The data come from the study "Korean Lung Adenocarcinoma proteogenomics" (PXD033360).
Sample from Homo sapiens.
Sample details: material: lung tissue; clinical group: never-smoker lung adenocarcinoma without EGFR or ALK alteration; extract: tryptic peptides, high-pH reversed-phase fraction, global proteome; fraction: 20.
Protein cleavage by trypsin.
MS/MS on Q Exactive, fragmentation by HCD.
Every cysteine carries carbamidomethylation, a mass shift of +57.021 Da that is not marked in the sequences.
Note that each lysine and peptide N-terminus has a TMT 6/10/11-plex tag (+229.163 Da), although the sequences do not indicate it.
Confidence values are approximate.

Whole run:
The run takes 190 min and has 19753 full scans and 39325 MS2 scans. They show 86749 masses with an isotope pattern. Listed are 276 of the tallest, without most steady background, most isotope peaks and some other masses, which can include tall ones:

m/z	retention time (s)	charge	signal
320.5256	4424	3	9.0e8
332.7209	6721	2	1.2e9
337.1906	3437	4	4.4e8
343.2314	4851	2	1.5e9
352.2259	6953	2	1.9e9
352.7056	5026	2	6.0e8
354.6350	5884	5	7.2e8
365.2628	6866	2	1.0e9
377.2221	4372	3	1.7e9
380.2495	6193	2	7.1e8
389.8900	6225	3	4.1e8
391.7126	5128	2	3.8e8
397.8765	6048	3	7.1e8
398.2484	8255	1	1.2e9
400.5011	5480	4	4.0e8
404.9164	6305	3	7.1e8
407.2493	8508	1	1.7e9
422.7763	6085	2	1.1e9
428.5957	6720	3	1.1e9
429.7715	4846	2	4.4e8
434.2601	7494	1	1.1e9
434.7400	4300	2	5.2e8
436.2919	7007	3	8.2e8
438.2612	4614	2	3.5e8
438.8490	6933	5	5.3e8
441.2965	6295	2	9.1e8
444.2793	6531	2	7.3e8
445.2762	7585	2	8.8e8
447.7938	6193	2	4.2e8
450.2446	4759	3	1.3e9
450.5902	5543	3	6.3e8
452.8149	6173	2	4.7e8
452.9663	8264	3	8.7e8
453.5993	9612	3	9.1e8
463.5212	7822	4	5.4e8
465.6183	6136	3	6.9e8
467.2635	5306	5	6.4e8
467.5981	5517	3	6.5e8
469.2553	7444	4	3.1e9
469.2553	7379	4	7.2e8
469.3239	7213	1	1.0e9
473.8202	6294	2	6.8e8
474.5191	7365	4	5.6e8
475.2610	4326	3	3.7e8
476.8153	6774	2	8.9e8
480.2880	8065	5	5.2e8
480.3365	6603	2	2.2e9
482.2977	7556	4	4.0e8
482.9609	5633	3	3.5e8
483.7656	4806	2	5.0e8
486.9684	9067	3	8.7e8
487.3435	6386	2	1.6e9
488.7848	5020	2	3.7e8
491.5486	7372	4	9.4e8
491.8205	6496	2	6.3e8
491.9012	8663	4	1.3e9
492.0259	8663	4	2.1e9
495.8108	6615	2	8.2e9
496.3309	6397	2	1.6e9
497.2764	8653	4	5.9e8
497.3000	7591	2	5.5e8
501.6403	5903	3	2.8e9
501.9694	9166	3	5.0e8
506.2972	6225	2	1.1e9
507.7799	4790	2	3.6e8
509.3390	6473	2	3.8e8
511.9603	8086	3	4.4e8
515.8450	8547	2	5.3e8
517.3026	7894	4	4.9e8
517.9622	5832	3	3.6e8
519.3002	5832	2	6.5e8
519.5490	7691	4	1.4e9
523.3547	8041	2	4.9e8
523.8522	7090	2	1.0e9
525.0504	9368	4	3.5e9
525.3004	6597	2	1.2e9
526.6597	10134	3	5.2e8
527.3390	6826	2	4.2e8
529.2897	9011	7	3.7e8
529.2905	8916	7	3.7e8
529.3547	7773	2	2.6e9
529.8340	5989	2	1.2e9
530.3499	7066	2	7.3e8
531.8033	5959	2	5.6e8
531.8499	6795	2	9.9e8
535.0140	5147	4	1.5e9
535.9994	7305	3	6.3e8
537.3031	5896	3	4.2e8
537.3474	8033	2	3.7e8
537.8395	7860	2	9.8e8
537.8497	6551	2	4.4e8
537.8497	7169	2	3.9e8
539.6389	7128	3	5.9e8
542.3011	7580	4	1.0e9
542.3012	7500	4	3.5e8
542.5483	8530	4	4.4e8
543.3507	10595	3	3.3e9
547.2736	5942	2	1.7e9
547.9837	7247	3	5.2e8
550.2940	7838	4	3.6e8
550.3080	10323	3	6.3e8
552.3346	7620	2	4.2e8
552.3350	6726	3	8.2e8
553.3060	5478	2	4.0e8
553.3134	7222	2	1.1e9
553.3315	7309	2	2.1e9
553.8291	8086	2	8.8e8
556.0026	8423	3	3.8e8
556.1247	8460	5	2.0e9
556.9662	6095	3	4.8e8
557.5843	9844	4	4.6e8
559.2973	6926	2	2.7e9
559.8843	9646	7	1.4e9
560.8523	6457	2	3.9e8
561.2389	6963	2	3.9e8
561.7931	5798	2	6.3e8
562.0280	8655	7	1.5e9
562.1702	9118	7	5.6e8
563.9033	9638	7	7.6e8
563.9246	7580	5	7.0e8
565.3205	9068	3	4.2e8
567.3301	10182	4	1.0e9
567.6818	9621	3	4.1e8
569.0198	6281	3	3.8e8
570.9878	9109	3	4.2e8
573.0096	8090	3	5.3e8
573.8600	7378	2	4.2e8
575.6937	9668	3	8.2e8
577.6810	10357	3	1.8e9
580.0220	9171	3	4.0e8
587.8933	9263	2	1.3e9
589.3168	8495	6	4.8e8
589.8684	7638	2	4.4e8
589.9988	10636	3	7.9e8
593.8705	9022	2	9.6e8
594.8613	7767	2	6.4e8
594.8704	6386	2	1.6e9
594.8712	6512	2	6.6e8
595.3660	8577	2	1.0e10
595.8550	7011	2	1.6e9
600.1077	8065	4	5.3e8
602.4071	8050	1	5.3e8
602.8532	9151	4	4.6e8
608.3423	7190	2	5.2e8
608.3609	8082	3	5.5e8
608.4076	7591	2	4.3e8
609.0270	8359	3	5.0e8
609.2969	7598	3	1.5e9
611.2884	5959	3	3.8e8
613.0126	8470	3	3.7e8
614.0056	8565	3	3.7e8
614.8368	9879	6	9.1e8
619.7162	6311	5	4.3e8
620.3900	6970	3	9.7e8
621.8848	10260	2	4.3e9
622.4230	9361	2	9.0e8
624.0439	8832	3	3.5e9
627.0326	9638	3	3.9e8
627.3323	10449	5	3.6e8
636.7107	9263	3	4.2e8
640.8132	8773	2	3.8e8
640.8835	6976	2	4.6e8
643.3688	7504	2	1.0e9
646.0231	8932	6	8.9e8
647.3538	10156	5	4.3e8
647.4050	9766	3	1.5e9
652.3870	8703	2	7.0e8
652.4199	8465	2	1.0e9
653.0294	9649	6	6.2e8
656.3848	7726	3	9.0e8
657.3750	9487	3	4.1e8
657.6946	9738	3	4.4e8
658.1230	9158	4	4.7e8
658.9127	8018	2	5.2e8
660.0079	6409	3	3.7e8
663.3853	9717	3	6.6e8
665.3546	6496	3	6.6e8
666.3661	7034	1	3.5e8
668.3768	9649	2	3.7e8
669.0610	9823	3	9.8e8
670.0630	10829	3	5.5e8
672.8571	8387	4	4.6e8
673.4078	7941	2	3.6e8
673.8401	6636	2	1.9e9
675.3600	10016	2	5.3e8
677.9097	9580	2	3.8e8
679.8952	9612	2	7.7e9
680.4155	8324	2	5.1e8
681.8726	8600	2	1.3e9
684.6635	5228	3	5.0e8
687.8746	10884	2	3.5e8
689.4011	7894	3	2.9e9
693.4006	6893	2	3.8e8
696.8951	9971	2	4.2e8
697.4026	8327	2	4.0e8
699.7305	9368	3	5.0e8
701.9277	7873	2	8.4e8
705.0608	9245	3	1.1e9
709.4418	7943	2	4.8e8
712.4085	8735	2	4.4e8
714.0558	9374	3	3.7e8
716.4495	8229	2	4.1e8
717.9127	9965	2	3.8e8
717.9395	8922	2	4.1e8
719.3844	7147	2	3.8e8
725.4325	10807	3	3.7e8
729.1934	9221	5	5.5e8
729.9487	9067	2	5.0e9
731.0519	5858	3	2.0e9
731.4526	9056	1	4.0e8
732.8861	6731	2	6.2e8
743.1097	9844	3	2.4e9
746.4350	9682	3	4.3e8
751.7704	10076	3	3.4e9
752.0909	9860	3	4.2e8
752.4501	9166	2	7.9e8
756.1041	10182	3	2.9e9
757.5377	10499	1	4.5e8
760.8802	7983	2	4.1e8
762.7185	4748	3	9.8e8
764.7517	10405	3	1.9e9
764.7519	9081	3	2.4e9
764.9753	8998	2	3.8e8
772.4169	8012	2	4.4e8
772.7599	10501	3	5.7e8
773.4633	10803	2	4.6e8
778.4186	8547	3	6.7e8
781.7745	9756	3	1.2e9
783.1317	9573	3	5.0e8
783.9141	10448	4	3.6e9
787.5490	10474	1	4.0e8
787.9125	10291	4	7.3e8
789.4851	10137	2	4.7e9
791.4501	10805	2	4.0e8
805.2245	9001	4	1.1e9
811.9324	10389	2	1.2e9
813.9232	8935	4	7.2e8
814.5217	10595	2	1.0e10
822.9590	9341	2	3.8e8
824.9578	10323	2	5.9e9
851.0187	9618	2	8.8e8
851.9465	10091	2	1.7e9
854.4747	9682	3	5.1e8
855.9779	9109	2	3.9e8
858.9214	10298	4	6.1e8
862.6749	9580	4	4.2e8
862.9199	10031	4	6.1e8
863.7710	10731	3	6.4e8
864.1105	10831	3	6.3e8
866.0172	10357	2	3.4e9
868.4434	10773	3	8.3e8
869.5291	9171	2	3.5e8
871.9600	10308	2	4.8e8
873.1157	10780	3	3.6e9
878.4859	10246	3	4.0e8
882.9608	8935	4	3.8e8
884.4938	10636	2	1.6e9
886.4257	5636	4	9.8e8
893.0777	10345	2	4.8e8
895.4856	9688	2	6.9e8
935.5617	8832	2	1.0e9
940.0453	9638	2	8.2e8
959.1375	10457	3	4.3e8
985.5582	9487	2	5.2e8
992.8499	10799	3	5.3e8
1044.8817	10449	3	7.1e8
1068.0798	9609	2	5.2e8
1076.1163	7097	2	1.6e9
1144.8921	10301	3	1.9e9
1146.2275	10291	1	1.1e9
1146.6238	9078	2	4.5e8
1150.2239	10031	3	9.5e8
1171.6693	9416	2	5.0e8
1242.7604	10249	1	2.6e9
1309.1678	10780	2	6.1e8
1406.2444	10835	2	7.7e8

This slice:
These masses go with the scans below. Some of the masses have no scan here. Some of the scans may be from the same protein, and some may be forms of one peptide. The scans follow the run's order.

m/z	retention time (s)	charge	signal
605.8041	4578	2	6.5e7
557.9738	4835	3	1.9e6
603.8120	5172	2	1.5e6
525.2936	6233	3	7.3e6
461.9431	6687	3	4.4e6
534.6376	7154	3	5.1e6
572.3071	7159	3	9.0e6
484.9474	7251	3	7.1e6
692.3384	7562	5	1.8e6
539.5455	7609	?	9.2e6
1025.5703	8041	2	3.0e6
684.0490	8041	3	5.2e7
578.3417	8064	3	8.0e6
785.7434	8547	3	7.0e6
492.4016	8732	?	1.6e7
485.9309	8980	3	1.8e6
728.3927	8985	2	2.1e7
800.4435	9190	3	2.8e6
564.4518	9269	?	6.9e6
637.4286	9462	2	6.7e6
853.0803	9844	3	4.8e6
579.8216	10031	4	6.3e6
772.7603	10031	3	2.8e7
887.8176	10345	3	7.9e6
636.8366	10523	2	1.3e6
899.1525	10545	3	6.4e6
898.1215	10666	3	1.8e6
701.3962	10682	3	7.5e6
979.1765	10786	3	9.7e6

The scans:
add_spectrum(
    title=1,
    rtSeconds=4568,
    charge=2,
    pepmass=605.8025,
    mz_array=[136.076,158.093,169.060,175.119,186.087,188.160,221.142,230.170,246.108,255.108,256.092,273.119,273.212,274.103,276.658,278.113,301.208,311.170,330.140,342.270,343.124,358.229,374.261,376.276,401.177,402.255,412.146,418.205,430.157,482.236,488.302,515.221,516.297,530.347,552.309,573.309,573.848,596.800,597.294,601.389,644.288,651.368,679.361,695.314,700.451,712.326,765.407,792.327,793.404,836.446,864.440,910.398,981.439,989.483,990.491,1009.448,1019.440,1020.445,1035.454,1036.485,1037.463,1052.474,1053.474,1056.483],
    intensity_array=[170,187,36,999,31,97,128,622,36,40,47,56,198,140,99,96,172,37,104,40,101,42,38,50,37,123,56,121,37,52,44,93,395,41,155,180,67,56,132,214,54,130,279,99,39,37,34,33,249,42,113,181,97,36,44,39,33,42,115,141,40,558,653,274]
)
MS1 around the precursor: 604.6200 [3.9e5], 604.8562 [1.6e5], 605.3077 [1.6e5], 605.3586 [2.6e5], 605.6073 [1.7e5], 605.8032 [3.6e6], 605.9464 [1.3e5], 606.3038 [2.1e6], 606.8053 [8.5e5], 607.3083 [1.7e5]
Best candidate: ATNYNAGDR, confident
From: Lysozyme C (LYZ, P61626)
Fragment annotation:
136.076	imm. Y
158.093	y1-NH3
175.119	y1
186.087	int(NA)
230.170	tag ion
273.119	y2-NH3
273.212	a1
278.113	int(NY)
301.208	b1
330.140	y3-NH3
374.261	a2
401.177	y4-NH3
402.255	b2
418.205	y4
488.302	a3
515.221	y5-NH3
516.297	b3
596.800	p-H2O^2
597.294	p-NH3^2
651.368	a4
679.361	b4
695.314	y6
765.407	a5
792.327	y7-NH3
793.404	b5
836.446	a6
864.440	b6
910.398	y8
1036.485	b8

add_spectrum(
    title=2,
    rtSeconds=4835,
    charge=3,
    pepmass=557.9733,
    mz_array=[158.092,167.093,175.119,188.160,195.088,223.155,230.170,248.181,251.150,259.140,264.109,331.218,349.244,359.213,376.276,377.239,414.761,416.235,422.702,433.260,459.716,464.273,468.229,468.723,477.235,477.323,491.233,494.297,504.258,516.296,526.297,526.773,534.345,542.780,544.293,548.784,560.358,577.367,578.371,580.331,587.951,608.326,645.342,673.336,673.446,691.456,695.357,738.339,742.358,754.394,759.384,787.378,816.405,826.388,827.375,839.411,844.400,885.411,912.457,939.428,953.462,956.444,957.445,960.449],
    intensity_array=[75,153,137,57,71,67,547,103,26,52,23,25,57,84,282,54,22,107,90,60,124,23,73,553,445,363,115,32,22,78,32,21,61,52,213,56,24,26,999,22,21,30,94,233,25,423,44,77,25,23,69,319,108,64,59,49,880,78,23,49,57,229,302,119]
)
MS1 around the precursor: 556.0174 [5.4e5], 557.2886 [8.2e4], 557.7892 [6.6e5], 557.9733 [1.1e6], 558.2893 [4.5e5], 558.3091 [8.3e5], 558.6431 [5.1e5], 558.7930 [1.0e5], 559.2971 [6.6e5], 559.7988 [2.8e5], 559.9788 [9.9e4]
Best candidate: EGQENGHITTK, confident
From: Cation-independent mannose-6-phosphate receptor (IGF2R, P11717)
Fragment annotation:
167.093	int(GH-CO)
195.088	int(GH)
223.155	int(HI-CO)
230.170	tag ion
251.150	int(HI)
331.218	a1
359.213	b1
376.276	y1
414.761	y5^2
416.235	b2
477.323	y2
491.233	b7^2
516.296	a3
544.293	b3
560.358	y3-H2O
578.371	y3
645.342	a4
673.336	b4
673.446	y4-H2O
691.456	y4
759.384	a5
787.378	b5
816.405	a6
826.388	b6-H2O
827.375	b6-NH3
844.400	b6

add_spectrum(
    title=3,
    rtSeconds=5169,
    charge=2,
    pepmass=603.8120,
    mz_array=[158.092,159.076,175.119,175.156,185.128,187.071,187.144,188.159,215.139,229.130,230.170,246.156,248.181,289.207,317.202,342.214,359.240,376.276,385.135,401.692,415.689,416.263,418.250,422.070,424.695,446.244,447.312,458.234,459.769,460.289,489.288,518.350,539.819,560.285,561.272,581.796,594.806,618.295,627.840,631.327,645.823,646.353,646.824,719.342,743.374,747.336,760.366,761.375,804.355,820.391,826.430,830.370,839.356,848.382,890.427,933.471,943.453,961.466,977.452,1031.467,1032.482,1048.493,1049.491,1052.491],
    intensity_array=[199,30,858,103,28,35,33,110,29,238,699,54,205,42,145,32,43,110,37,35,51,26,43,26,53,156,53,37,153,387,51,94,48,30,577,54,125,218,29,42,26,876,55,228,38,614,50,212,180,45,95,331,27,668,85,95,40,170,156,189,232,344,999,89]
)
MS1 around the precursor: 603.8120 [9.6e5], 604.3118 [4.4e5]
Best candidate: SEDGETLAR, confident
From: Ras-related protein Rab-37 (RAB37, Q96AX2)
Fragment annotation:
158.092	y1-NH3
159.076	int(GE-CO)
175.119	y1
185.128	int(LA)
187.071	int(GE)
187.144	int(TL-CO)
215.139	int(TL)
229.130	y2-NH3
230.170	tag ion
246.156	y2
289.207	a1
317.202	b1
342.214	y3-NH3
359.240	y3
418.250	a2
446.244	b2
460.289	y4
561.272	b3
594.806	p-H2O^2
618.295	b4
646.353	y6
719.342	a5
743.374	y7-H2O
747.336	b5
761.375	y7
820.391	a6
830.370	b6-H2O
848.382	b6
890.427	y8
933.471	a7
943.453	b7-H2O
961.466	b7

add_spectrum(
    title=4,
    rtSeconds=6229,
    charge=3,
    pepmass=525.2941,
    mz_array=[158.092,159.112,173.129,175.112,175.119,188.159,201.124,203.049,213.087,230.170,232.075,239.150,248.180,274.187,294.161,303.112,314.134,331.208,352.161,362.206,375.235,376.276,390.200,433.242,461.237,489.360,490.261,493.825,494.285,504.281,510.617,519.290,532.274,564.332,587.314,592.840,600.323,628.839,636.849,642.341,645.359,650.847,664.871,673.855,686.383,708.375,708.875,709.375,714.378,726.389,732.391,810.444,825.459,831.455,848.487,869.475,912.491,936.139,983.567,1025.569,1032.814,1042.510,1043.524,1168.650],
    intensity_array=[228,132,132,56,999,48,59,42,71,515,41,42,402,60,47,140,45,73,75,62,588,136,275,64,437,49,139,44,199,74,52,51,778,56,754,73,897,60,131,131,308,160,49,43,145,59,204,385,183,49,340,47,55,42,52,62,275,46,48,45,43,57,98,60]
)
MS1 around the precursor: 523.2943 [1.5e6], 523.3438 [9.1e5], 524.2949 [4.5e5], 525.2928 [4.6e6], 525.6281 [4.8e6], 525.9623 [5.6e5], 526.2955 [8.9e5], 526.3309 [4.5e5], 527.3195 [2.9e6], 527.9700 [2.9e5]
Best candidate: CAALSVRPDTVR, confident
From: Tyrosine-protein phosphatase non-receptor type 23 (PTPN23, Q9H3S7)
Fragment annotation:
158.092	y1-NH3
173.129	int(LS-CO)
175.119	y1
201.124	int(LS)
213.087	int(PD)
230.170	tag ion
274.187	y2
294.161	y5^2
314.134	int(PDT)
362.206	a1
375.235	y3
390.200	b1
433.242	a2
461.237	b2
490.261	y4
494.285	b7^2
504.281	a3
519.290	p-H2O^3
532.274	b3
587.314	y5
592.840	y11^2
600.323	b9^2
645.359	b4
650.847	b10^2
714.378	b5-H2O
726.389	y6-NH3
732.391	b5
825.459	y7-NH3
831.455	b6
912.491	y8-NH3
1025.569	y9-NH3

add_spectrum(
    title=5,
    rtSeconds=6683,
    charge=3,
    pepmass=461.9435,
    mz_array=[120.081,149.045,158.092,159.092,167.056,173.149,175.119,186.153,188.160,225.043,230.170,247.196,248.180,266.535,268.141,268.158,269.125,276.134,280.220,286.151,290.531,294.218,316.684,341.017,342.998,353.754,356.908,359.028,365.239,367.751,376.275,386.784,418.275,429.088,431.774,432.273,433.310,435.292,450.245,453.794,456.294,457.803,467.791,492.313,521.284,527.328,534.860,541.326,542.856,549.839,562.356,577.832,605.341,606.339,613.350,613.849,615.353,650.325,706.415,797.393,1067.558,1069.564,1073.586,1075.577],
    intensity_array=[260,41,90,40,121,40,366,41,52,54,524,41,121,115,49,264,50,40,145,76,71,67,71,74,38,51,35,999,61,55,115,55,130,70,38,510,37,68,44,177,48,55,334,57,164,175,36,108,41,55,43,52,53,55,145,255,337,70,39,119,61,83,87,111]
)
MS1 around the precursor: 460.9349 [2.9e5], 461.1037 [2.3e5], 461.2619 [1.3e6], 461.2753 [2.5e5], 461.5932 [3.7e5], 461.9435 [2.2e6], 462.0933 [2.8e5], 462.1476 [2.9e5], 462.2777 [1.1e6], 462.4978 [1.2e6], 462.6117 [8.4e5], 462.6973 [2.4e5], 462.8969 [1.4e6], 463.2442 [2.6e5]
Best candidate: KFEAFQR, confident
From: Nesprin-1 (SYNE1, Q8NF91)
Fragment annotation:
120.081	imm. F
158.092	y1-NH3
175.119	y1
230.170	tag ion
286.151	y2-NH3
294.218	b1^2
367.751	b2^2
432.273	b3^2
450.245	y3
467.791	b4^2
521.284	y4
541.326	b5^2
650.325	y5
797.393	y6

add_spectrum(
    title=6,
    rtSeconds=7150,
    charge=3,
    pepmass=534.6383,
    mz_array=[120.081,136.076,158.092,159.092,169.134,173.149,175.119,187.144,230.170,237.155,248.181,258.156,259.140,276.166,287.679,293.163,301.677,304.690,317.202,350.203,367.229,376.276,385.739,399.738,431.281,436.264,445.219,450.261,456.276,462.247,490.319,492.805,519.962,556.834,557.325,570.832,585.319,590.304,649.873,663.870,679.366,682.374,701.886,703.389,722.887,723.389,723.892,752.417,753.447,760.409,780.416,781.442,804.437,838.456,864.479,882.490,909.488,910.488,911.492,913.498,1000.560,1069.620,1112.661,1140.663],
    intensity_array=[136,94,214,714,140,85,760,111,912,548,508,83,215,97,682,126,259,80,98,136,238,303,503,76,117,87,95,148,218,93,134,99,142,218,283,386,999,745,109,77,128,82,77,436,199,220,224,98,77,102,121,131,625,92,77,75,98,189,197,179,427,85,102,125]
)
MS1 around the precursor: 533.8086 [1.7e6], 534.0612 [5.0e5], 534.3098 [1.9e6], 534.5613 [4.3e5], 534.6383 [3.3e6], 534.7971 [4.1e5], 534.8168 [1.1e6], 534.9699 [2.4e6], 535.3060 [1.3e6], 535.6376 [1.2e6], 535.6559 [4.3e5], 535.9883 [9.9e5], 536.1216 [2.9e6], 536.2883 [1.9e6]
Best candidate: SREPVTLGAWTR, confident
From: Agrin (AGRN, O00468)
Fragment annotation:
158.092	y1-NH3
159.092	imm. W
175.119	y1
230.170	tag ion
237.155	b2^2
258.156	y2-H2O
259.140	y2-NH3
276.166	y2
293.163	b3-NH3^2
301.677	b3^2
317.202	b1
350.203	b4^2
399.738	b5^2
445.219	y3-NH3
450.261	b6^2
456.276	b2-NH3
462.247	y3
570.832	b9^2
585.319	b3-NH3
590.304	y5
663.870	b10^2
682.374	b4-NH3
703.389	y6
781.442	b5-NH3
804.437	y7
882.490	b6-NH3
1000.560	y9
1069.620	b8
1112.661	a9
1140.663	b9

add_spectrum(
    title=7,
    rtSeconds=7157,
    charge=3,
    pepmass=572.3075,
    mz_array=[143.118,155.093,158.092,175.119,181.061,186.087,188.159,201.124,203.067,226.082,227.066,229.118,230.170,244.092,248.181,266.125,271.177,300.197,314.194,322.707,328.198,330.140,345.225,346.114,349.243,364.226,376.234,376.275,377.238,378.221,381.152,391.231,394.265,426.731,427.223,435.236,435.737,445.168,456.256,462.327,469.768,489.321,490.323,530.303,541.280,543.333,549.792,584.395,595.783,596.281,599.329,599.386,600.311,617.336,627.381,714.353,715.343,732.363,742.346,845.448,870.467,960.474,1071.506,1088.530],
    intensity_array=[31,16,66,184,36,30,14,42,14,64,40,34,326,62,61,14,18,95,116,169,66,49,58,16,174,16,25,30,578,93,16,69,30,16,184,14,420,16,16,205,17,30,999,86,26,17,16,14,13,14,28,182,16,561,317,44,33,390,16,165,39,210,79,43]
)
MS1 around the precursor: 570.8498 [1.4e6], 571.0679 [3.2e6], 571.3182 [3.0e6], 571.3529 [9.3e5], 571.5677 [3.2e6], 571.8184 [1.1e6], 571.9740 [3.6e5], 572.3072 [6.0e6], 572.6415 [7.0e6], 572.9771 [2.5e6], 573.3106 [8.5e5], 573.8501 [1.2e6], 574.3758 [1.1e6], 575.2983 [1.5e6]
Best candidate: FLHQDIDSGQGIR, confident
From: Cation-independent mannose-6-phosphate receptor (IGF2R, P11717)
Fragment annotation:
158.092	y1-NH3
175.119	y1
186.087	int(GQ)
201.124	int(DI-CO)
203.067	int(DS)
229.118	int(DI)
230.170	tag ion
244.092	int(QD)
266.125	int(HQ)
271.177	y2-NH3
314.194	b3^2
328.198	y3-NH3
330.140	int(SGQG)
345.225	y3
349.243	a1
377.238	b1
378.221	b4^2
381.152	int(HQD)
426.731	b5-H2O^2
427.223	b5-NH3^2
435.737	b5^2
456.256	y4-NH3
462.327	a2
490.323	b2
530.303	y5
541.280	b7-NH3^2
549.792	b7^2
599.329	y6-H2O
599.386	a3
600.311	y6-NH3
617.336	y6
627.381	b3
714.353	b11^2
715.343	y7-NH3
732.363	y7
845.448	y8
870.467	b5
960.474	y9
1071.506	y10-NH3
1088.530	y10

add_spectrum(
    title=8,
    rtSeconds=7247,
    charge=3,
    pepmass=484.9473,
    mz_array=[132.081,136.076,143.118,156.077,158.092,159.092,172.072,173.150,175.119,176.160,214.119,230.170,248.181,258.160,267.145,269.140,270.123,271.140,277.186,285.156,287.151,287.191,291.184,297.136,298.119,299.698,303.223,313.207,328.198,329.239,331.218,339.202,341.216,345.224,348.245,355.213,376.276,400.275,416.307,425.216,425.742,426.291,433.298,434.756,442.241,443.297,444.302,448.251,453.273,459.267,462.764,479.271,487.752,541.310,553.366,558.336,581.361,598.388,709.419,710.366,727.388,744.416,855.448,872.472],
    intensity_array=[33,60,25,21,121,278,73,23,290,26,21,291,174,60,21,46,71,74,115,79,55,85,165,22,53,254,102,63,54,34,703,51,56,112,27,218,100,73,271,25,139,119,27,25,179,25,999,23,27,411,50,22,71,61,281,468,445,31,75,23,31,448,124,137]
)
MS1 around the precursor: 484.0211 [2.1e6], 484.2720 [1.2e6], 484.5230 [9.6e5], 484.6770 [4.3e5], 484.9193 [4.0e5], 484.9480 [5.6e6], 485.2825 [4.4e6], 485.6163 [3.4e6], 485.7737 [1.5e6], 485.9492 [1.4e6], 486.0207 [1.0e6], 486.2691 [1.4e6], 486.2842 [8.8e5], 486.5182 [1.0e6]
Best candidate: TLHQWVNGIR, confident
From: Ras-associated and pleckstrin homology domains-containing protein 1 (RAPH1, Q70E73)
Fragment annotation:
158.092	y1-NH3
159.092	imm. W
172.072	int(NG)
175.119	y1
214.119	int(VN)
230.170	tag ion
271.140	int(VNG)
285.156	int(NGI)
291.184	b3^2
303.223	a1
328.198	y3-NH3
331.218	b1
345.224	y3
355.213	b4^2
416.307	a2
426.291	b2-H2O
442.241	y4-NH3
444.302	b2
448.251	b5^2
459.267	y4
479.271	p-NH3^3
541.310	y5-NH3
553.366	a3
558.336	y5
581.361	b3
709.419	b4
727.388	y6-NH3
744.416	y6
855.448	y7-NH3
872.472	y7

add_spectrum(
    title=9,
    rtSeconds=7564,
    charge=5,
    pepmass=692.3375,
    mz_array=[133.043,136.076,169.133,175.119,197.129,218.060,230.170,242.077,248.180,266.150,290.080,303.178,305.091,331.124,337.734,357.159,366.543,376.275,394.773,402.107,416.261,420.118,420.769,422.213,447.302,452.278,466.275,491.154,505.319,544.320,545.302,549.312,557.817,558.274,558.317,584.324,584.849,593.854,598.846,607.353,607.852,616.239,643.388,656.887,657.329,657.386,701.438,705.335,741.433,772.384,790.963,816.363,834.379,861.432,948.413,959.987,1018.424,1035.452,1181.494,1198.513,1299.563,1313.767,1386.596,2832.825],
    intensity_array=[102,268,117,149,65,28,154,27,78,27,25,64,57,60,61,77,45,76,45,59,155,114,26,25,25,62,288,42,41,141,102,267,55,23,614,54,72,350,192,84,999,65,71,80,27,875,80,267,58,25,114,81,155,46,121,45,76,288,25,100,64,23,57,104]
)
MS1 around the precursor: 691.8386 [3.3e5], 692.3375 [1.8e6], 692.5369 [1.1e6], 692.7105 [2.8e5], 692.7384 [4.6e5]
Best candidate: KSPCPSVVAPVCGSDASTYSNECELQR at M+1, confident
From: Agrin (AGRN, O00468)
Fragment annotation:
133.043	imm. C(cam)
136.076	imm. Y
169.133	int(PV-CO)
175.119	y1
197.129	int(PV)
218.060	int(CG)
230.170	tag ion
290.080	int(EC)
303.178	y2
305.091	int(CGS)
331.124	int(SNE)
337.734	b2^2
357.159	int(PVC)
416.261	y3
420.118	int(CGSD)
466.275	b4^2
491.154	int(SNEC)
545.302	y4
549.312	b6-H2O^2
558.317	b6^2
598.846	b7-H2O^2
607.852	b7^2
616.239	int(PVCGSD)
657.386	b8^2
705.335	y5
741.433	b10^2
790.963	b11^2
816.363	y6-H2O
834.379	y6
948.413	y7
1018.424	y8-NH3
1035.452	y8
1181.494	y9-NH3
1198.513	y9
1299.563	y10
1313.767	b8
1386.596	y11

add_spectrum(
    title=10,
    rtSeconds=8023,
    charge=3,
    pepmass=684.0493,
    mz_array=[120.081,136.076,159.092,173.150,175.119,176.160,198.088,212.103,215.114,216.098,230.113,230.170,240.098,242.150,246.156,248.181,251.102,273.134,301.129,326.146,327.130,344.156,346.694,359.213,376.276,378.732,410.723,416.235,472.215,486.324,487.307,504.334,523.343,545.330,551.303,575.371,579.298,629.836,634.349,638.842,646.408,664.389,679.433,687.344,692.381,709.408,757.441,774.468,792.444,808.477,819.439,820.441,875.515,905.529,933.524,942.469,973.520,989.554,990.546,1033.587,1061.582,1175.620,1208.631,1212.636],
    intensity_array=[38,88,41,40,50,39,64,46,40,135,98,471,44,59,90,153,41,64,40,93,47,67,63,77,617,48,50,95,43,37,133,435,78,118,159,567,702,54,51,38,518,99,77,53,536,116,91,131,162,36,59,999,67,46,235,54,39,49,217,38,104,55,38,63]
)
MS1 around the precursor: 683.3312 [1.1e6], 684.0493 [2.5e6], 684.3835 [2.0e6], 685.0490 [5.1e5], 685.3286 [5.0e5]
Best candidate: EGYLQIGANTQAAQK, confident
From: Liver carboxylesterase 1 (CES1, P23141)
Fragment annotation:
136.076	imm. Y
198.088	int(NT-H2O)
212.103	int(TQ-H2O)
216.098	int(NT)
230.113	int(TQ)
230.170	tag ion
242.150	int(LQ)
326.146	int(NTQ-H2O)
344.156	int(NTQ)
359.213	b1
376.276	y1
416.235	b2
486.324	y2-H2O
487.307	y2-NH3
504.334	y2
551.303	a3
575.371	y3
579.298	b3
646.408	y4
664.389	a4
692.381	b4
757.441	y5-NH3
774.468	y5
792.444	a5
820.441	b5
875.515	y6
905.529	a6
933.524	b6
973.520	b7-NH3
989.554	y7
990.546	b7
1033.587	a8
1061.582	b8
1175.620	b9

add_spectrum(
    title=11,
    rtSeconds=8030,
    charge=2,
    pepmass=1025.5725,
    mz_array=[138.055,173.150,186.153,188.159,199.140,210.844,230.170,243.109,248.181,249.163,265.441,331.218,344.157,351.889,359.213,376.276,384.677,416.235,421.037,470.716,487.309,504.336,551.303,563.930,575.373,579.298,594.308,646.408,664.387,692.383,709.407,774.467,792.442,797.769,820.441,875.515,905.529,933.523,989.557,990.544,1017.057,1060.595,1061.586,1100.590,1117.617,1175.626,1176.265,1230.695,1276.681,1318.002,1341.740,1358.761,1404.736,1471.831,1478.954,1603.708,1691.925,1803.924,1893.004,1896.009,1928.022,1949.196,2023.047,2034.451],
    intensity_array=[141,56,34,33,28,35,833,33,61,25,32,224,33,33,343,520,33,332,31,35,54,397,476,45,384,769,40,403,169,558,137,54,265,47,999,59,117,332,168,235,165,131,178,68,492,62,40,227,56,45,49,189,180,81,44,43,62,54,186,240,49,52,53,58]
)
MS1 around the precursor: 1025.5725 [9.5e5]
Same neutral mass as scan 10, at another charge and at about the same time. The peaks in common include that scan's b9, y1, y2, y3, y4, y5, y6 and y7.
Best candidate: EGYLQIGANTQAAQK, confident
From: Liver carboxylesterase 1 (CES1, P23141)
Fragment annotation:
230.170	tag ion
243.109	int(GAN)
331.218	a1
344.157	int(NTQ)
359.213	b1
376.276	y1
416.235	b2
487.309	y2-NH3
504.336	y2
551.303	a3
575.373	y3
579.298	b3
646.408	y4
664.387	a4
692.383	b4
774.467	y5
792.442	a5
820.441	b5
875.515	y6
905.529	a6
933.523	b6
989.557	y7
990.544	b7
1017.057	p-NH3^2
1060.595	y8
1061.586	b8
1100.590	y9-NH3
1117.617	y9
1175.626	b9
1230.695	y10
1276.681	b10
1341.740	y11-NH3
1358.761	y11
1404.736	b11
1471.831	y12
1691.925	y14

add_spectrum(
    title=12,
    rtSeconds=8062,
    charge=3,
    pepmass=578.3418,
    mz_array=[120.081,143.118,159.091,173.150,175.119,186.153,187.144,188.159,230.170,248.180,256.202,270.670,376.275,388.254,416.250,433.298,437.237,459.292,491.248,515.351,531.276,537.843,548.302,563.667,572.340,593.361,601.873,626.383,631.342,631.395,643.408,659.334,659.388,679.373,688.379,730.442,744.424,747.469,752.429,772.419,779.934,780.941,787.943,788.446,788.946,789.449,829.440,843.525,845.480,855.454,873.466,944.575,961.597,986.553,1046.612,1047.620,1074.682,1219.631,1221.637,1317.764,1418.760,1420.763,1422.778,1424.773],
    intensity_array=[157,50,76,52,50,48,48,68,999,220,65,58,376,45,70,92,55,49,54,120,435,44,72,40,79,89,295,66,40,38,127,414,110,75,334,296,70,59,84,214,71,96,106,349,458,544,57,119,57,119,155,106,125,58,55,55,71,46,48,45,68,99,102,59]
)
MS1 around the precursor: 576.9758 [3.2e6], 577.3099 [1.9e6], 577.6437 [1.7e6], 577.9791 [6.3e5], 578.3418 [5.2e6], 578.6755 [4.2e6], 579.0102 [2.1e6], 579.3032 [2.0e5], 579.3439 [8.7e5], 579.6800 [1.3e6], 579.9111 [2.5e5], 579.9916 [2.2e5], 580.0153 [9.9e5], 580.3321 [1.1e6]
Best candidate: WDQLTLSQRK, confident
From: Metalloproteinase inhibitor 3 (TIMP3, P35625)
Fragment annotation:
159.091	imm. W
230.170	tag ion
376.275	y1
388.254	a1
416.250	b1
515.351	y2-NH3
531.276	b2
537.843	y7^2
572.340	p-H2O^3
593.361	y8-NH3^2
601.873	y8^2
631.342	a3
643.408	y3-NH3
659.334	b3
659.388	y9^2
679.373	b9^2
730.442	y4-NH3
744.424	a4
747.469	y4
772.419	b4
843.525	y5-NH3
855.454	b5-H2O
873.466	b5
944.575	y6-NH3
961.597	y6
986.553	b6
1074.682	y7
1317.764	y9

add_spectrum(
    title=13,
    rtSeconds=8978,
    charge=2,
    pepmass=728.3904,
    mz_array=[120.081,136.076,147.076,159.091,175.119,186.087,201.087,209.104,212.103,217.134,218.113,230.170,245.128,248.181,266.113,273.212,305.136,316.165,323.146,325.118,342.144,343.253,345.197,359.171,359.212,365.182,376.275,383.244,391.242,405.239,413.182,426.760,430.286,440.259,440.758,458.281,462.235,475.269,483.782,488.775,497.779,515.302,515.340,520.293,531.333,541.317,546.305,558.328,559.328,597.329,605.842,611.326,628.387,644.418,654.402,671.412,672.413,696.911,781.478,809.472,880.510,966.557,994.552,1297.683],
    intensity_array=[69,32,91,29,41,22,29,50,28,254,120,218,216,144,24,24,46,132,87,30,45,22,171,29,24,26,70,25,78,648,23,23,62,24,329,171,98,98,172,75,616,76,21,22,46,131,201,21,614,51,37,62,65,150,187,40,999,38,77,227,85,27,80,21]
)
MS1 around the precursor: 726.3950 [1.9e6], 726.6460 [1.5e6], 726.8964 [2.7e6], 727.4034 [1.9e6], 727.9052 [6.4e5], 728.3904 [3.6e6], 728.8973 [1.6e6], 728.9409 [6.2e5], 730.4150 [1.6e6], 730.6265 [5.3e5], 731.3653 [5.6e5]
Best candidate: DITIHANPFAQ, confident
From: Peptidyl-prolyl cis-trans isomerase-like 3 (PPIL3, Q9H2H8)
Fragment annotation:
120.081	imm. F
147.076	y1
186.087	int(AN)
201.087	y2-NH3
209.104	int(HA)
212.103	int(NP)
217.134	int(PF-CO)
218.113	y2
230.170	tag ion
245.128	int(PF)
316.165	int(PFA)
323.146	int(HAN)
345.197	b1
359.171	int(NPF)
365.182	y3
405.239	b5^2
430.286	a2
440.758	b6^2
458.281	b2
462.235	y4
488.775	b7-H2O^2
497.779	b7^2
531.333	a3
541.317	b3-H2O
546.305	b8^2
559.328	b3
611.326	b9-NH3^2
644.418	a4
654.402	b4-H2O
672.413	b4
781.478	a5
809.472	b5
880.510	b6
966.557	a7
994.552	b7

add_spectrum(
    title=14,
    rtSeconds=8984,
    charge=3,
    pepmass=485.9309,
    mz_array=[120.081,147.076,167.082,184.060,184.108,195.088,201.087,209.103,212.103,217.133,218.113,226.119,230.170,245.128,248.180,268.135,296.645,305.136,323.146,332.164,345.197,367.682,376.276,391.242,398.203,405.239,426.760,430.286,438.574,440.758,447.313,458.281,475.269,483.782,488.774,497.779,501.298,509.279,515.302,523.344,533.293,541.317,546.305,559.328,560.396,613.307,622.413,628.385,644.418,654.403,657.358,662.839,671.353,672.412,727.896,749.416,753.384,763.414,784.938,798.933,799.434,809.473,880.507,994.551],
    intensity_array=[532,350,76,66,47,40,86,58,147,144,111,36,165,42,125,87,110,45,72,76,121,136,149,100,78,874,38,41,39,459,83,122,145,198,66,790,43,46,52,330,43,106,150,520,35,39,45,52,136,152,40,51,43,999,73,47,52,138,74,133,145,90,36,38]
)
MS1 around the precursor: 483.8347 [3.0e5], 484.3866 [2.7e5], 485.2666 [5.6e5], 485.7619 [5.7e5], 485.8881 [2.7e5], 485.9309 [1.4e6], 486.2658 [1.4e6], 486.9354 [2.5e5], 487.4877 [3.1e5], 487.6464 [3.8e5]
The same neutral mass as scan 13, at another charge and at about the same time. Recurring here: scan 13's b5^2, b6, b6^2, b7, b7^2, b8^2, y1 and y2.
Best candidate: DITIHANPFAQ, confident
From: Peptidyl-prolyl cis-trans isomerase-like 3 (PPIL3, Q9H2H8)
Fragment annotation:
120.081	imm. F
147.076	y1
184.108	int(NP-CO)
201.087	y2-NH3
209.103	int(HA)
212.103	int(NP)
217.133	int(PF-CO)
218.113	y2
230.170	tag ion
245.128	int(PF)
323.146	int(HAN)
345.197	b1
405.239	b5^2
430.286	a2
440.758	b6^2
458.281	b2
488.774	b7-H2O^2
497.779	b7^2
541.317	b3-H2O
546.305	b8^2
559.328	b3
644.418	a4
654.403	b4-H2O
672.412	b4
809.473	b5
880.507	b6
994.551	b7

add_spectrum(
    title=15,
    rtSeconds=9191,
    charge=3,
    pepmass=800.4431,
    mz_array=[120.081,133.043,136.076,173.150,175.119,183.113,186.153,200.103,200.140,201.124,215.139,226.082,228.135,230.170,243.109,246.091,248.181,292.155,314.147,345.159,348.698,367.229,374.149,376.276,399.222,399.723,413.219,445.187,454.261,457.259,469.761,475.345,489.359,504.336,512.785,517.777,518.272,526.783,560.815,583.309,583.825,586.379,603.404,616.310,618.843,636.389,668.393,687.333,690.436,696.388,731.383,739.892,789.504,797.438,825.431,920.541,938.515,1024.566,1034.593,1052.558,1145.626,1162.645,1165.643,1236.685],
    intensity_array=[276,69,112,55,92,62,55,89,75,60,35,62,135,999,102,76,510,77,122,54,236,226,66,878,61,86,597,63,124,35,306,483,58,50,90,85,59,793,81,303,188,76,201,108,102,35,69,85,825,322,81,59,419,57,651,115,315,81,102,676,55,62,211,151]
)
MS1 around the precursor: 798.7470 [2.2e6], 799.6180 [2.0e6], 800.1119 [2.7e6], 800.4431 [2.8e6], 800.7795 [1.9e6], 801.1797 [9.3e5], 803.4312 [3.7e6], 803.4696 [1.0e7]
Best candidate: HSELELNIAQNMVSQVK at M+1, confident
From: Nesprin-1 (SYNE1, Q8NF91)
Fragment annotation:
200.103	int(AQ)
200.140	int(LN-CO)
228.135	int(LN)
230.170	tag ion
243.109	int(QN)
246.091	int(NM)
292.155	b3^2
314.147	int(AQN)
345.159	int(NMV)
348.698	b4^2
367.229	b1
374.149	int(QNM)
376.276	y1
413.219	b5^2
445.187	int(AQNM)
454.261	b2
469.761	b6^2
475.345	y2
517.777	b7-H2O^2
518.272	b7-NH3^2
526.783	b7^2
583.309	b3
586.379	y3-NH3
603.404	y3
618.843	b9^2
668.393	a4
690.436	y4
696.388	b4
731.383	b11-NH3^2
739.892	b11^2
789.504	y5
797.438	a5
825.431	b5
920.541	y6
938.515	b6
1024.566	a7
1034.593	y7
1052.558	b7
1145.626	y8-NH3
1162.645	y8
1165.643	b8
1236.685	b9

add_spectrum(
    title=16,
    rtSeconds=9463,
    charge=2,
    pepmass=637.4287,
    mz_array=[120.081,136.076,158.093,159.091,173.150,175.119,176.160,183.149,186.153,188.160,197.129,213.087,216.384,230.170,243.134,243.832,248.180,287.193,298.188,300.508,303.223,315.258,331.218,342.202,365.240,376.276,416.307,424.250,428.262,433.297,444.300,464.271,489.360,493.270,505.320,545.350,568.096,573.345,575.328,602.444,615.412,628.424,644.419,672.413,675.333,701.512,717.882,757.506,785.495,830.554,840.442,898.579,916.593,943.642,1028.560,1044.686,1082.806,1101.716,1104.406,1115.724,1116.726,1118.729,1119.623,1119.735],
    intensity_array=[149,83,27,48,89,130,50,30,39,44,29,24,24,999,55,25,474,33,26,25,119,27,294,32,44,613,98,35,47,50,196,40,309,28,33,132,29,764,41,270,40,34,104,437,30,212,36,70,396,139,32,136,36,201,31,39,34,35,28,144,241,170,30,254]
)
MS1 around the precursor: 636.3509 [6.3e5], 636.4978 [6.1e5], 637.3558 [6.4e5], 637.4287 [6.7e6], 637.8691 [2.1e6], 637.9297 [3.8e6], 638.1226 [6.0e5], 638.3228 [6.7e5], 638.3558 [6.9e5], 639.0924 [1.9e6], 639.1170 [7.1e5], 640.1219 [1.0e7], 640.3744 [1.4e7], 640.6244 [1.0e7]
Best candidate: TLEVLLK, confident
From: Nesprin-1 (SYNE1, Q8NF91)
Fragment annotation:
230.170	tag ion
243.134	int(LE)
303.223	a1
331.218	b1
342.202	int(LEV)
376.276	y1
416.307	a2
444.300	b2
489.360	y2
545.350	a3
573.345	b3
602.444	y3
628.424	p-H2O^2
644.419	a4
672.413	b4
701.512	y4
757.506	a5
785.495	b5
830.554	y5
898.579	b6
943.642	y6

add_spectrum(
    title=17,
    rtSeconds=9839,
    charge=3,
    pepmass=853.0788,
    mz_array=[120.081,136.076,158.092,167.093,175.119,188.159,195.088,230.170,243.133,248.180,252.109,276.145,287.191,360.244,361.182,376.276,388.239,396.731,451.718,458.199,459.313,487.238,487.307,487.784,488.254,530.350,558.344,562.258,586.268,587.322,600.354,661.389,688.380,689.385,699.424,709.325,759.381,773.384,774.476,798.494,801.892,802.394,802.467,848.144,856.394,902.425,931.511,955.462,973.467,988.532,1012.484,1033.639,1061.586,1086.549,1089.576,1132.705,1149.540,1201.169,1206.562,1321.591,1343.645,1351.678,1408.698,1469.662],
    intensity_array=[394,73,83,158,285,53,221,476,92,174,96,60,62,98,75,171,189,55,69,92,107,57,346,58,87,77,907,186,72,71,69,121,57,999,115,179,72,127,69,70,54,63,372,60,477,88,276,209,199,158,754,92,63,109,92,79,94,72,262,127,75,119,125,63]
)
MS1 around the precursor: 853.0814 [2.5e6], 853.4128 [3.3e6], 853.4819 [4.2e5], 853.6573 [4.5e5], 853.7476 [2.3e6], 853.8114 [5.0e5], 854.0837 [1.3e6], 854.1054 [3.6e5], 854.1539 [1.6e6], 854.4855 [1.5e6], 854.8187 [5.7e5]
Best candidate: GTVAMLEGTFDGHGVFFSNGER, confident
From: Cytochrome P450 2S1 (CYP2S1, Q96SQ9)
Fragment annotation:
120.081	imm. F
158.092	y1-NH3
167.093	int(GH-CO)
175.119	y1
195.088	int(GH)
230.170	tag ion
243.133	int(LE)
252.109	int(GHG)
287.191	b1
360.244	a2
361.182	y3
388.239	b2
458.199	y4-NH3
459.313	a3
487.307	b3
530.350	a4
558.344	b4
562.258	y5
661.389	a5
689.385	b5
709.325	y6
773.384	b13^2
774.476	a6
801.892	b14^2
802.394	b14^2 13C
802.467	b6
856.394	y7
931.511	b7
955.462	y8
988.532	b8
1012.484	y9
1061.586	a9
1089.576	b9
1149.540	y10
1206.562	y11
1321.591	y12
1351.678	b11
1408.698	b12

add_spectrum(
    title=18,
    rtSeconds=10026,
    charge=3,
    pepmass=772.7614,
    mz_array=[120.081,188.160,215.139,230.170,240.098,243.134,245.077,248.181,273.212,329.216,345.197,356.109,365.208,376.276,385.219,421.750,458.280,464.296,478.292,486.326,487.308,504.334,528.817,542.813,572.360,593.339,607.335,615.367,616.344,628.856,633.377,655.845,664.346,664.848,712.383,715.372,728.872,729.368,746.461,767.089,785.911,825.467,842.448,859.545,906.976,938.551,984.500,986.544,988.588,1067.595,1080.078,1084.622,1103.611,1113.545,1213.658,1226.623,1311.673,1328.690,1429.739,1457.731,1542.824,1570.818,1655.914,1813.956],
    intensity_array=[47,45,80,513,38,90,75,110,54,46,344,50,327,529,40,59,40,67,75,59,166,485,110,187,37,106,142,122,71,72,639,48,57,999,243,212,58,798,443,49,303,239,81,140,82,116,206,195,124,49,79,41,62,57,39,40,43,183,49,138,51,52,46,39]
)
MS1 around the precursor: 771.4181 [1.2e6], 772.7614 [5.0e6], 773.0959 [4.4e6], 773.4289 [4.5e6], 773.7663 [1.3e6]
Best candidate: DIRDLLEEDELLEQK, confident
From: Tyrosine-protein phosphatase non-receptor type 23 (PTPN23, Q9H3S7)
Fragment annotation:
215.139	int(LE-CO)
230.170	tag ion
243.134	int(LE)
245.077	int(ED)
345.197	b1
365.208	b4^2
376.276	y1
385.219	int(IRD)
421.750	b5^2
458.280	b2
478.292	b6^2
486.326	y2-H2O
487.308	y2-NH3
504.334	y2
542.813	b7^2
607.335	b8^2
615.367	y3-H2O
616.344	y3-NH3
633.377	y3
655.845	b9-H2O^2
664.848	b9^2
712.383	b4-NH3
729.368	b10^2
746.461	y4
767.089	p-NH3^3
785.911	b11^2
825.467	b5-NH3
842.448	b12^2
859.545	y5
906.976	b13^2
938.551	b6-NH3
986.544	y14^2
988.588	y6
1067.595	b7-NH3
1084.622	b7
1103.611	y7
1213.658	b8
1311.673	b9-NH3
1328.690	b9
1429.739	a10
1457.731	b10
1542.824	a11
1570.818	b11

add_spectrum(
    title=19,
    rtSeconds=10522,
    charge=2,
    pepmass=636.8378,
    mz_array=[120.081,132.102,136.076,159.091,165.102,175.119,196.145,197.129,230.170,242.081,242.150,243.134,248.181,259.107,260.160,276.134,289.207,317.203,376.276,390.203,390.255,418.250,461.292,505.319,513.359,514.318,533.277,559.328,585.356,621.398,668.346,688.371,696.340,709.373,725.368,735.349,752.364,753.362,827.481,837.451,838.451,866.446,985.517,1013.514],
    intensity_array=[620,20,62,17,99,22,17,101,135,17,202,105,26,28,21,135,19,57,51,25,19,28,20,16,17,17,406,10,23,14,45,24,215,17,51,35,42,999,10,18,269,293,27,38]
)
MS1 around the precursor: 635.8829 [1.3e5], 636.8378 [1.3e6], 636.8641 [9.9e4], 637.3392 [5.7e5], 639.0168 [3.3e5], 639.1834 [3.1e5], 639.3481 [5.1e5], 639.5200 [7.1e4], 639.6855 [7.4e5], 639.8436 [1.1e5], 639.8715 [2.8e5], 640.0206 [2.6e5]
Best candidate: STDYGIFQI, confident
From: Lysozyme C (LYZ, P61626)
Fragment annotation:
120.081	imm. F
132.102	y1
136.076	imm. Y
230.170	tag ion
242.150	y2-H2O
243.134	y2-NH3
260.160	y2
276.134	int(FQ)
289.207	a1
317.203	b1
390.203	y3-NH3
390.255	a2
418.250	b2
533.277	b3
668.346	a4
696.340	b4
725.368	a5
735.349	b5-H2O
753.362	b5
838.451	a6
866.446	b6
985.517	a7
1013.514	b7

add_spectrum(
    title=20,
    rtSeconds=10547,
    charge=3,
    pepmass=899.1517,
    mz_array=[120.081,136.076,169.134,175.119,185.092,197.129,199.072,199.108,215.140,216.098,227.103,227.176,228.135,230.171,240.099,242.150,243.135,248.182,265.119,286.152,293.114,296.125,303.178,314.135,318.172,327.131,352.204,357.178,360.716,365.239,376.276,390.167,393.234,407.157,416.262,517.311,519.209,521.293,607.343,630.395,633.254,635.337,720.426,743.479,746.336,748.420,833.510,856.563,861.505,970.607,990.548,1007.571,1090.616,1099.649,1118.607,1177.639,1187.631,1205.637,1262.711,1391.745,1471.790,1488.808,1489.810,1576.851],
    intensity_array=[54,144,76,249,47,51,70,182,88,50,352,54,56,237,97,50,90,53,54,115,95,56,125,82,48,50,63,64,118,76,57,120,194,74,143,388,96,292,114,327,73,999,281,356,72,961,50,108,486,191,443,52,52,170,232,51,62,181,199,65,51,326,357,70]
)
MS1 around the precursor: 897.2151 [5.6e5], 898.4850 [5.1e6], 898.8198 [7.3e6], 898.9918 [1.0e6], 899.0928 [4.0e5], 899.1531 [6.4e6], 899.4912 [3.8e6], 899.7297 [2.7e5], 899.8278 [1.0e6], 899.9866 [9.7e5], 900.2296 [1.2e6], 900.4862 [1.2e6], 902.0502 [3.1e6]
Best candidate: YQNILEQSPEYENLLLTLQR at M+2, confident
From: Nesprin-1 (SYNE1, Q8NF91)
Fragment annotation:
136.076	imm. Y
175.119	y1
185.092	int(SP)
197.129	int(LT-H2O)
199.108	int(PE-CO)
215.140	int(LT)
216.098	int(QS)
227.103	int(PE)
227.176	int(IL)
228.135	int(NI)
230.171	tag ion
242.150	int(LQ)
243.135	int(LE)
265.119	int(EY-CO)
286.152	y2-NH3
293.114	int(EY)
296.125	int(SPE-H2O)
303.178	y2
314.135	int(SPE)
357.178	int(ENL)
365.239	a1
390.167	int(PEY)
393.234	b1
407.157	int(YEN)
416.262	y3
517.311	y4
519.209	int(PEYE)
521.293	b2
607.343	a3
630.395	y5
633.254	int(PEYEN)
635.337	b3
720.426	a4
743.479	y6
746.336	int(PEYENL)
748.420	b4
833.510	a5
856.563	y7
861.505	b5
970.607	y8
990.548	b6
1090.616	a7
1099.649	y9
1118.607	b7
1177.639	a8
1187.631	b8-H2O
1205.637	b8
1262.711	y10
1391.745	y11
1471.790	y12-NH3
1488.808	y12
1489.810	y12 13C

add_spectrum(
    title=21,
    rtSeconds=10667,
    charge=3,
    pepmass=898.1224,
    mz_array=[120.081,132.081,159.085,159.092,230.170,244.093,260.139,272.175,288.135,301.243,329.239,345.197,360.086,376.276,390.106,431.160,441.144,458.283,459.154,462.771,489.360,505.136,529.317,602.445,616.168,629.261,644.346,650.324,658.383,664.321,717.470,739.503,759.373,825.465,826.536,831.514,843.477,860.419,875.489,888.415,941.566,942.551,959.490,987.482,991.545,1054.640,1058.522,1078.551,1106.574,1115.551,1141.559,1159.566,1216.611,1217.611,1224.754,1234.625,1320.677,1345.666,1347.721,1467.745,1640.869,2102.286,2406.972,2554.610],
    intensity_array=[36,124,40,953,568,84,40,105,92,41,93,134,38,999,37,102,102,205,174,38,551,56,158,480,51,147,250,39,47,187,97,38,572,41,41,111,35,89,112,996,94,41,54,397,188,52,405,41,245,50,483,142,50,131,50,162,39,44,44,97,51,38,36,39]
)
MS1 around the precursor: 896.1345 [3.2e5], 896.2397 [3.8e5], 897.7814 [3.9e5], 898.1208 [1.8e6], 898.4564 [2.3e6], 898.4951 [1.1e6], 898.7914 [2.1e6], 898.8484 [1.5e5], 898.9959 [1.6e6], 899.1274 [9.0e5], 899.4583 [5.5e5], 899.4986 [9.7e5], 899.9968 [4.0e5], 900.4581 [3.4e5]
Best candidate: DIADDEVATWIQDCNDLLK, confident
From: Nesprin-1 (SYNE1, Q8NF91)
Fragment annotation:
159.092	imm. W
230.170	tag ion
244.093	int(QD)
260.139	int(TW-CO)
288.135	int(TW)
345.197	b1
376.276	y1
390.106	int(DCN)
458.283	b2
489.360	y2
505.136	int(DCND)
529.317	b3
602.445	y3
644.346	b4
717.470	y4
759.373	b5
831.514	y5
860.419	a6
888.415	b6
959.490	a7
987.482	b7
991.545	y6
1058.522	b8
1106.574	y7
1141.559	b9-H2O
1159.566	b9
1216.611	y8-H2O
1217.611	y8-NH3
1234.625	y8
1347.721	y9

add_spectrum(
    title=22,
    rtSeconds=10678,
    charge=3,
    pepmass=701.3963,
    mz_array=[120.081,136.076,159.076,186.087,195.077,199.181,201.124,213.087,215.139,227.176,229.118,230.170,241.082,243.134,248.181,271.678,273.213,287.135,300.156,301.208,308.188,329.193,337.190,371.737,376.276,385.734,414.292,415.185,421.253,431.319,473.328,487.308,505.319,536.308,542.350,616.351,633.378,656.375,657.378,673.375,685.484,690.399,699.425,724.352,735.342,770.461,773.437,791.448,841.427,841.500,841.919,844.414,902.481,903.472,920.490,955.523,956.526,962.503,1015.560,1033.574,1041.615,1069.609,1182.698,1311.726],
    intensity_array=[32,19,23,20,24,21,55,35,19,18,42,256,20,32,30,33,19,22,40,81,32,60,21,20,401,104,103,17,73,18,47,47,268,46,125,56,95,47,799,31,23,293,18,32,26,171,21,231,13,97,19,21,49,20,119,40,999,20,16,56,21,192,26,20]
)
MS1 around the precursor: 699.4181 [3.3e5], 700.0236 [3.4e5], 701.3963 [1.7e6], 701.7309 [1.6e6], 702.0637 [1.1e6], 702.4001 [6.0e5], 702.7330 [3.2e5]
Best candidate: ALQDLADLLETGQEK, confident
From: Nesprin-1 (SYNE1, Q8NF91)
Fragment annotation:
159.076	int(TG)
186.087	int(GQ)
199.181	int(LL-CO)
201.124	int(DL-CO)
215.139	int(LE-CO)
227.176	int(LL)
229.118	int(DL)
230.170	tag ion
243.134	int(LE)
273.213	a1
287.135	int(TGQ)
300.156	int(DLA)
301.208	b1
308.188	y3-H2O^2
337.190	y4-NH3^2
376.276	y1
414.292	b2
415.185	int(DLAD)
487.308	y2-H2O
505.319	y2
542.350	b3
616.351	y3-NH3
633.378	y3
657.378	b4
673.375	y4-NH3
690.399	y4
770.461	b5
773.437	y5-H2O
791.448	y5
841.500	b6
902.481	y6-H2O
920.490	y6
956.526	b7
1015.560	y7-H2O
1033.574	y7
1041.615	a8
1069.609	b8
1182.698	b9
1311.726	b10

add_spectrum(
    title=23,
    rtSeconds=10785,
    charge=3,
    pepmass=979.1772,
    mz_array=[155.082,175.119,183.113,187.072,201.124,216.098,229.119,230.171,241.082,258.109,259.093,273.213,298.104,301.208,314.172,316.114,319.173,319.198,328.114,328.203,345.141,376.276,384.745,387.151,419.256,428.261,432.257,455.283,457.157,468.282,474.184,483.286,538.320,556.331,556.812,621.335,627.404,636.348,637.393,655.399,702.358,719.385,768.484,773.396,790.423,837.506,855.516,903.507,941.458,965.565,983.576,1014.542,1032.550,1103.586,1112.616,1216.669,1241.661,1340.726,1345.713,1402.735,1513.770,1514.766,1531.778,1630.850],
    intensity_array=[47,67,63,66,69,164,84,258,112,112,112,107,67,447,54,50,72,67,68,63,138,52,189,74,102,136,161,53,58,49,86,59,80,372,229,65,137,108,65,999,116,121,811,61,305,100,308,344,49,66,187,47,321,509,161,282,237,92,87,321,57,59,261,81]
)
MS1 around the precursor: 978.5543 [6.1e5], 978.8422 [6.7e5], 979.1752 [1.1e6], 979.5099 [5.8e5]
Best candidate: APGTVLSQEEVEGELAELAM[+15.9949]GFLGSR, fairly confident
From: Protein phosphatase 1F (PPM1F, P49593)
Fragment annotation:
155.082	int(PG)
175.119	y1
183.113	int(TV-H2O)
187.072	int(EG)
201.124	int(TV)
216.098	int(SQ)
229.119	int(EV)
230.171	tag ion
241.082	int(EE-H2O)
258.109	int(QE)
259.093	int(EE)
273.213	a1
298.104	int(EGE-H2O)
301.208	b1
314.172	int(ELA)
316.114	int(EGE)
319.173	y3
345.141	int(SQE)
387.151	int(QEE)
432.257	y4
455.283	b3
468.282	int(PGTVL)
474.184	int(SQEE)
538.320	b4-H2O
556.331	b4
627.404	a5
636.348	y6
637.393	b5-H2O
655.399	b5
719.385	y7-CH4SO
768.484	b6
790.423	y8-CH4SO
837.506	b7-H2O
855.516	b7
903.507	y9-CH4SO
965.565	b8-H2O
983.576	b8
1032.550	y10-CH4SO
1103.586	y11-CH4SO
1112.616	b9
1216.669	y12-CH4SO
1241.661	b10
1340.726	b11
1345.713	y13-CH4SO
1402.735	y14-CH4SO
1531.778	y15-CH4SO
1630.850	y16-CH4SO

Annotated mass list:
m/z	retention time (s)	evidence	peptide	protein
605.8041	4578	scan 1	ATNYNAGDR	LYZ
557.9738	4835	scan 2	EGQENGHITTK	IGF2R
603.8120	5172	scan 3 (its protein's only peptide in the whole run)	SEDGETLAR	RAB37 (rests on one peptide)
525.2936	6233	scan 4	CAALSVRPDTVR	PTPN23
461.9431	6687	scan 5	KFEAFQR	SYNE1
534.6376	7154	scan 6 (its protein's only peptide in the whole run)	SREPVTLGAWTR	AGRN (rests on one peptide)
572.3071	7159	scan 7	FLHQDIDSGQGIR	IGF2R
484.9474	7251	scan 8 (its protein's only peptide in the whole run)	TLHQWVNGIR	RAPH1 (rests on one peptide)
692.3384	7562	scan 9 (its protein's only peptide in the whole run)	KSPCPSVVAPVCGSDASTYSNECELQR at M+1	AGRN (rests on one peptide)
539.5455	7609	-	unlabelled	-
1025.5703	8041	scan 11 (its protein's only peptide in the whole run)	EGYLQIGANTQAAQK	CES1 (rests on one peptide)
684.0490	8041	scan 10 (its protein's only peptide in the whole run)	EGYLQIGANTQAAQK	CES1 (rests on one peptide)
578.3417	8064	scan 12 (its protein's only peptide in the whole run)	WDQLTLSQRK	TIMP3 (rests on one peptide)
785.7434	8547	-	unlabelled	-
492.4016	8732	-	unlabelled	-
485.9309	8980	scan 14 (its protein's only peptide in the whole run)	DITIHANPFAQ	PPIL3 (rests on one peptide)
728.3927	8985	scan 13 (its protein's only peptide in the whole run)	DITIHANPFAQ	PPIL3 (rests on one peptide)
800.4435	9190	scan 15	HSELELNIAQNMVSQVK at M+1	SYNE1
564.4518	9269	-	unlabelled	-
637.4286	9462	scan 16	TLEVLLK	SYNE1
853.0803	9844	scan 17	GTVAMLEGTFDGHGVFFSNGER	CYP2S1
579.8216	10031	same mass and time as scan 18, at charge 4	DIRDLLEEDELLEQK	PTPN23
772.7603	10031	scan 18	DIRDLLEEDELLEQK	PTPN23
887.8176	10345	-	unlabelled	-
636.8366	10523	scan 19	STDYGIFQI	LYZ
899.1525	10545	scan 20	YQNILEQSPEYENLLLTLQR at M+2	SYNE1
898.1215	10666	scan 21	DIADDEVATWIQDCNDLLK	SYNE1
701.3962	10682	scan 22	ALQDLADLLETGQEK	SYNE1
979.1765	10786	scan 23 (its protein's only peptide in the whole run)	APGTVLSQEEVEGELAELAM[+15.9949]GFLGSR	PPM1F (rests on one peptide)

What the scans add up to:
- Scans 1 and 19: 2 peptides of Lysozyme C (LYZ, P61626). These scans cover residues 60-77 of its 148 residues.
- Scans 2 and 7: 2 peptides of Cation-independent mannose-6-phosphate receptor (IGF2R, P11717). These scans cover residues 1053-1065 and 2384-2394 of its 2491 residues.
- Scans 4 and 18: 2 peptides of Tyrosine-protein phosphatase non-receptor type 23 (PTPN23, Q9H3S7). These scans cover residues 425-436 and 458-472 of its 1636 residues.
- Scans 5, 15, 16, 20, 21 and 22: 6 peptides of Nesprin-1 (SYNE1, Q8NF91). These scans cover residues 3749-3755, 4160-4176, 4605-4624, 6594-6608, 7273-7291 and 8041-8047 of its 8797 residues.
- Scans 6 and 9: 2 peptides of Agrin (AGRN, O00468). These scans cover residues 199-225 and 1715-1726 of its 2068 residues.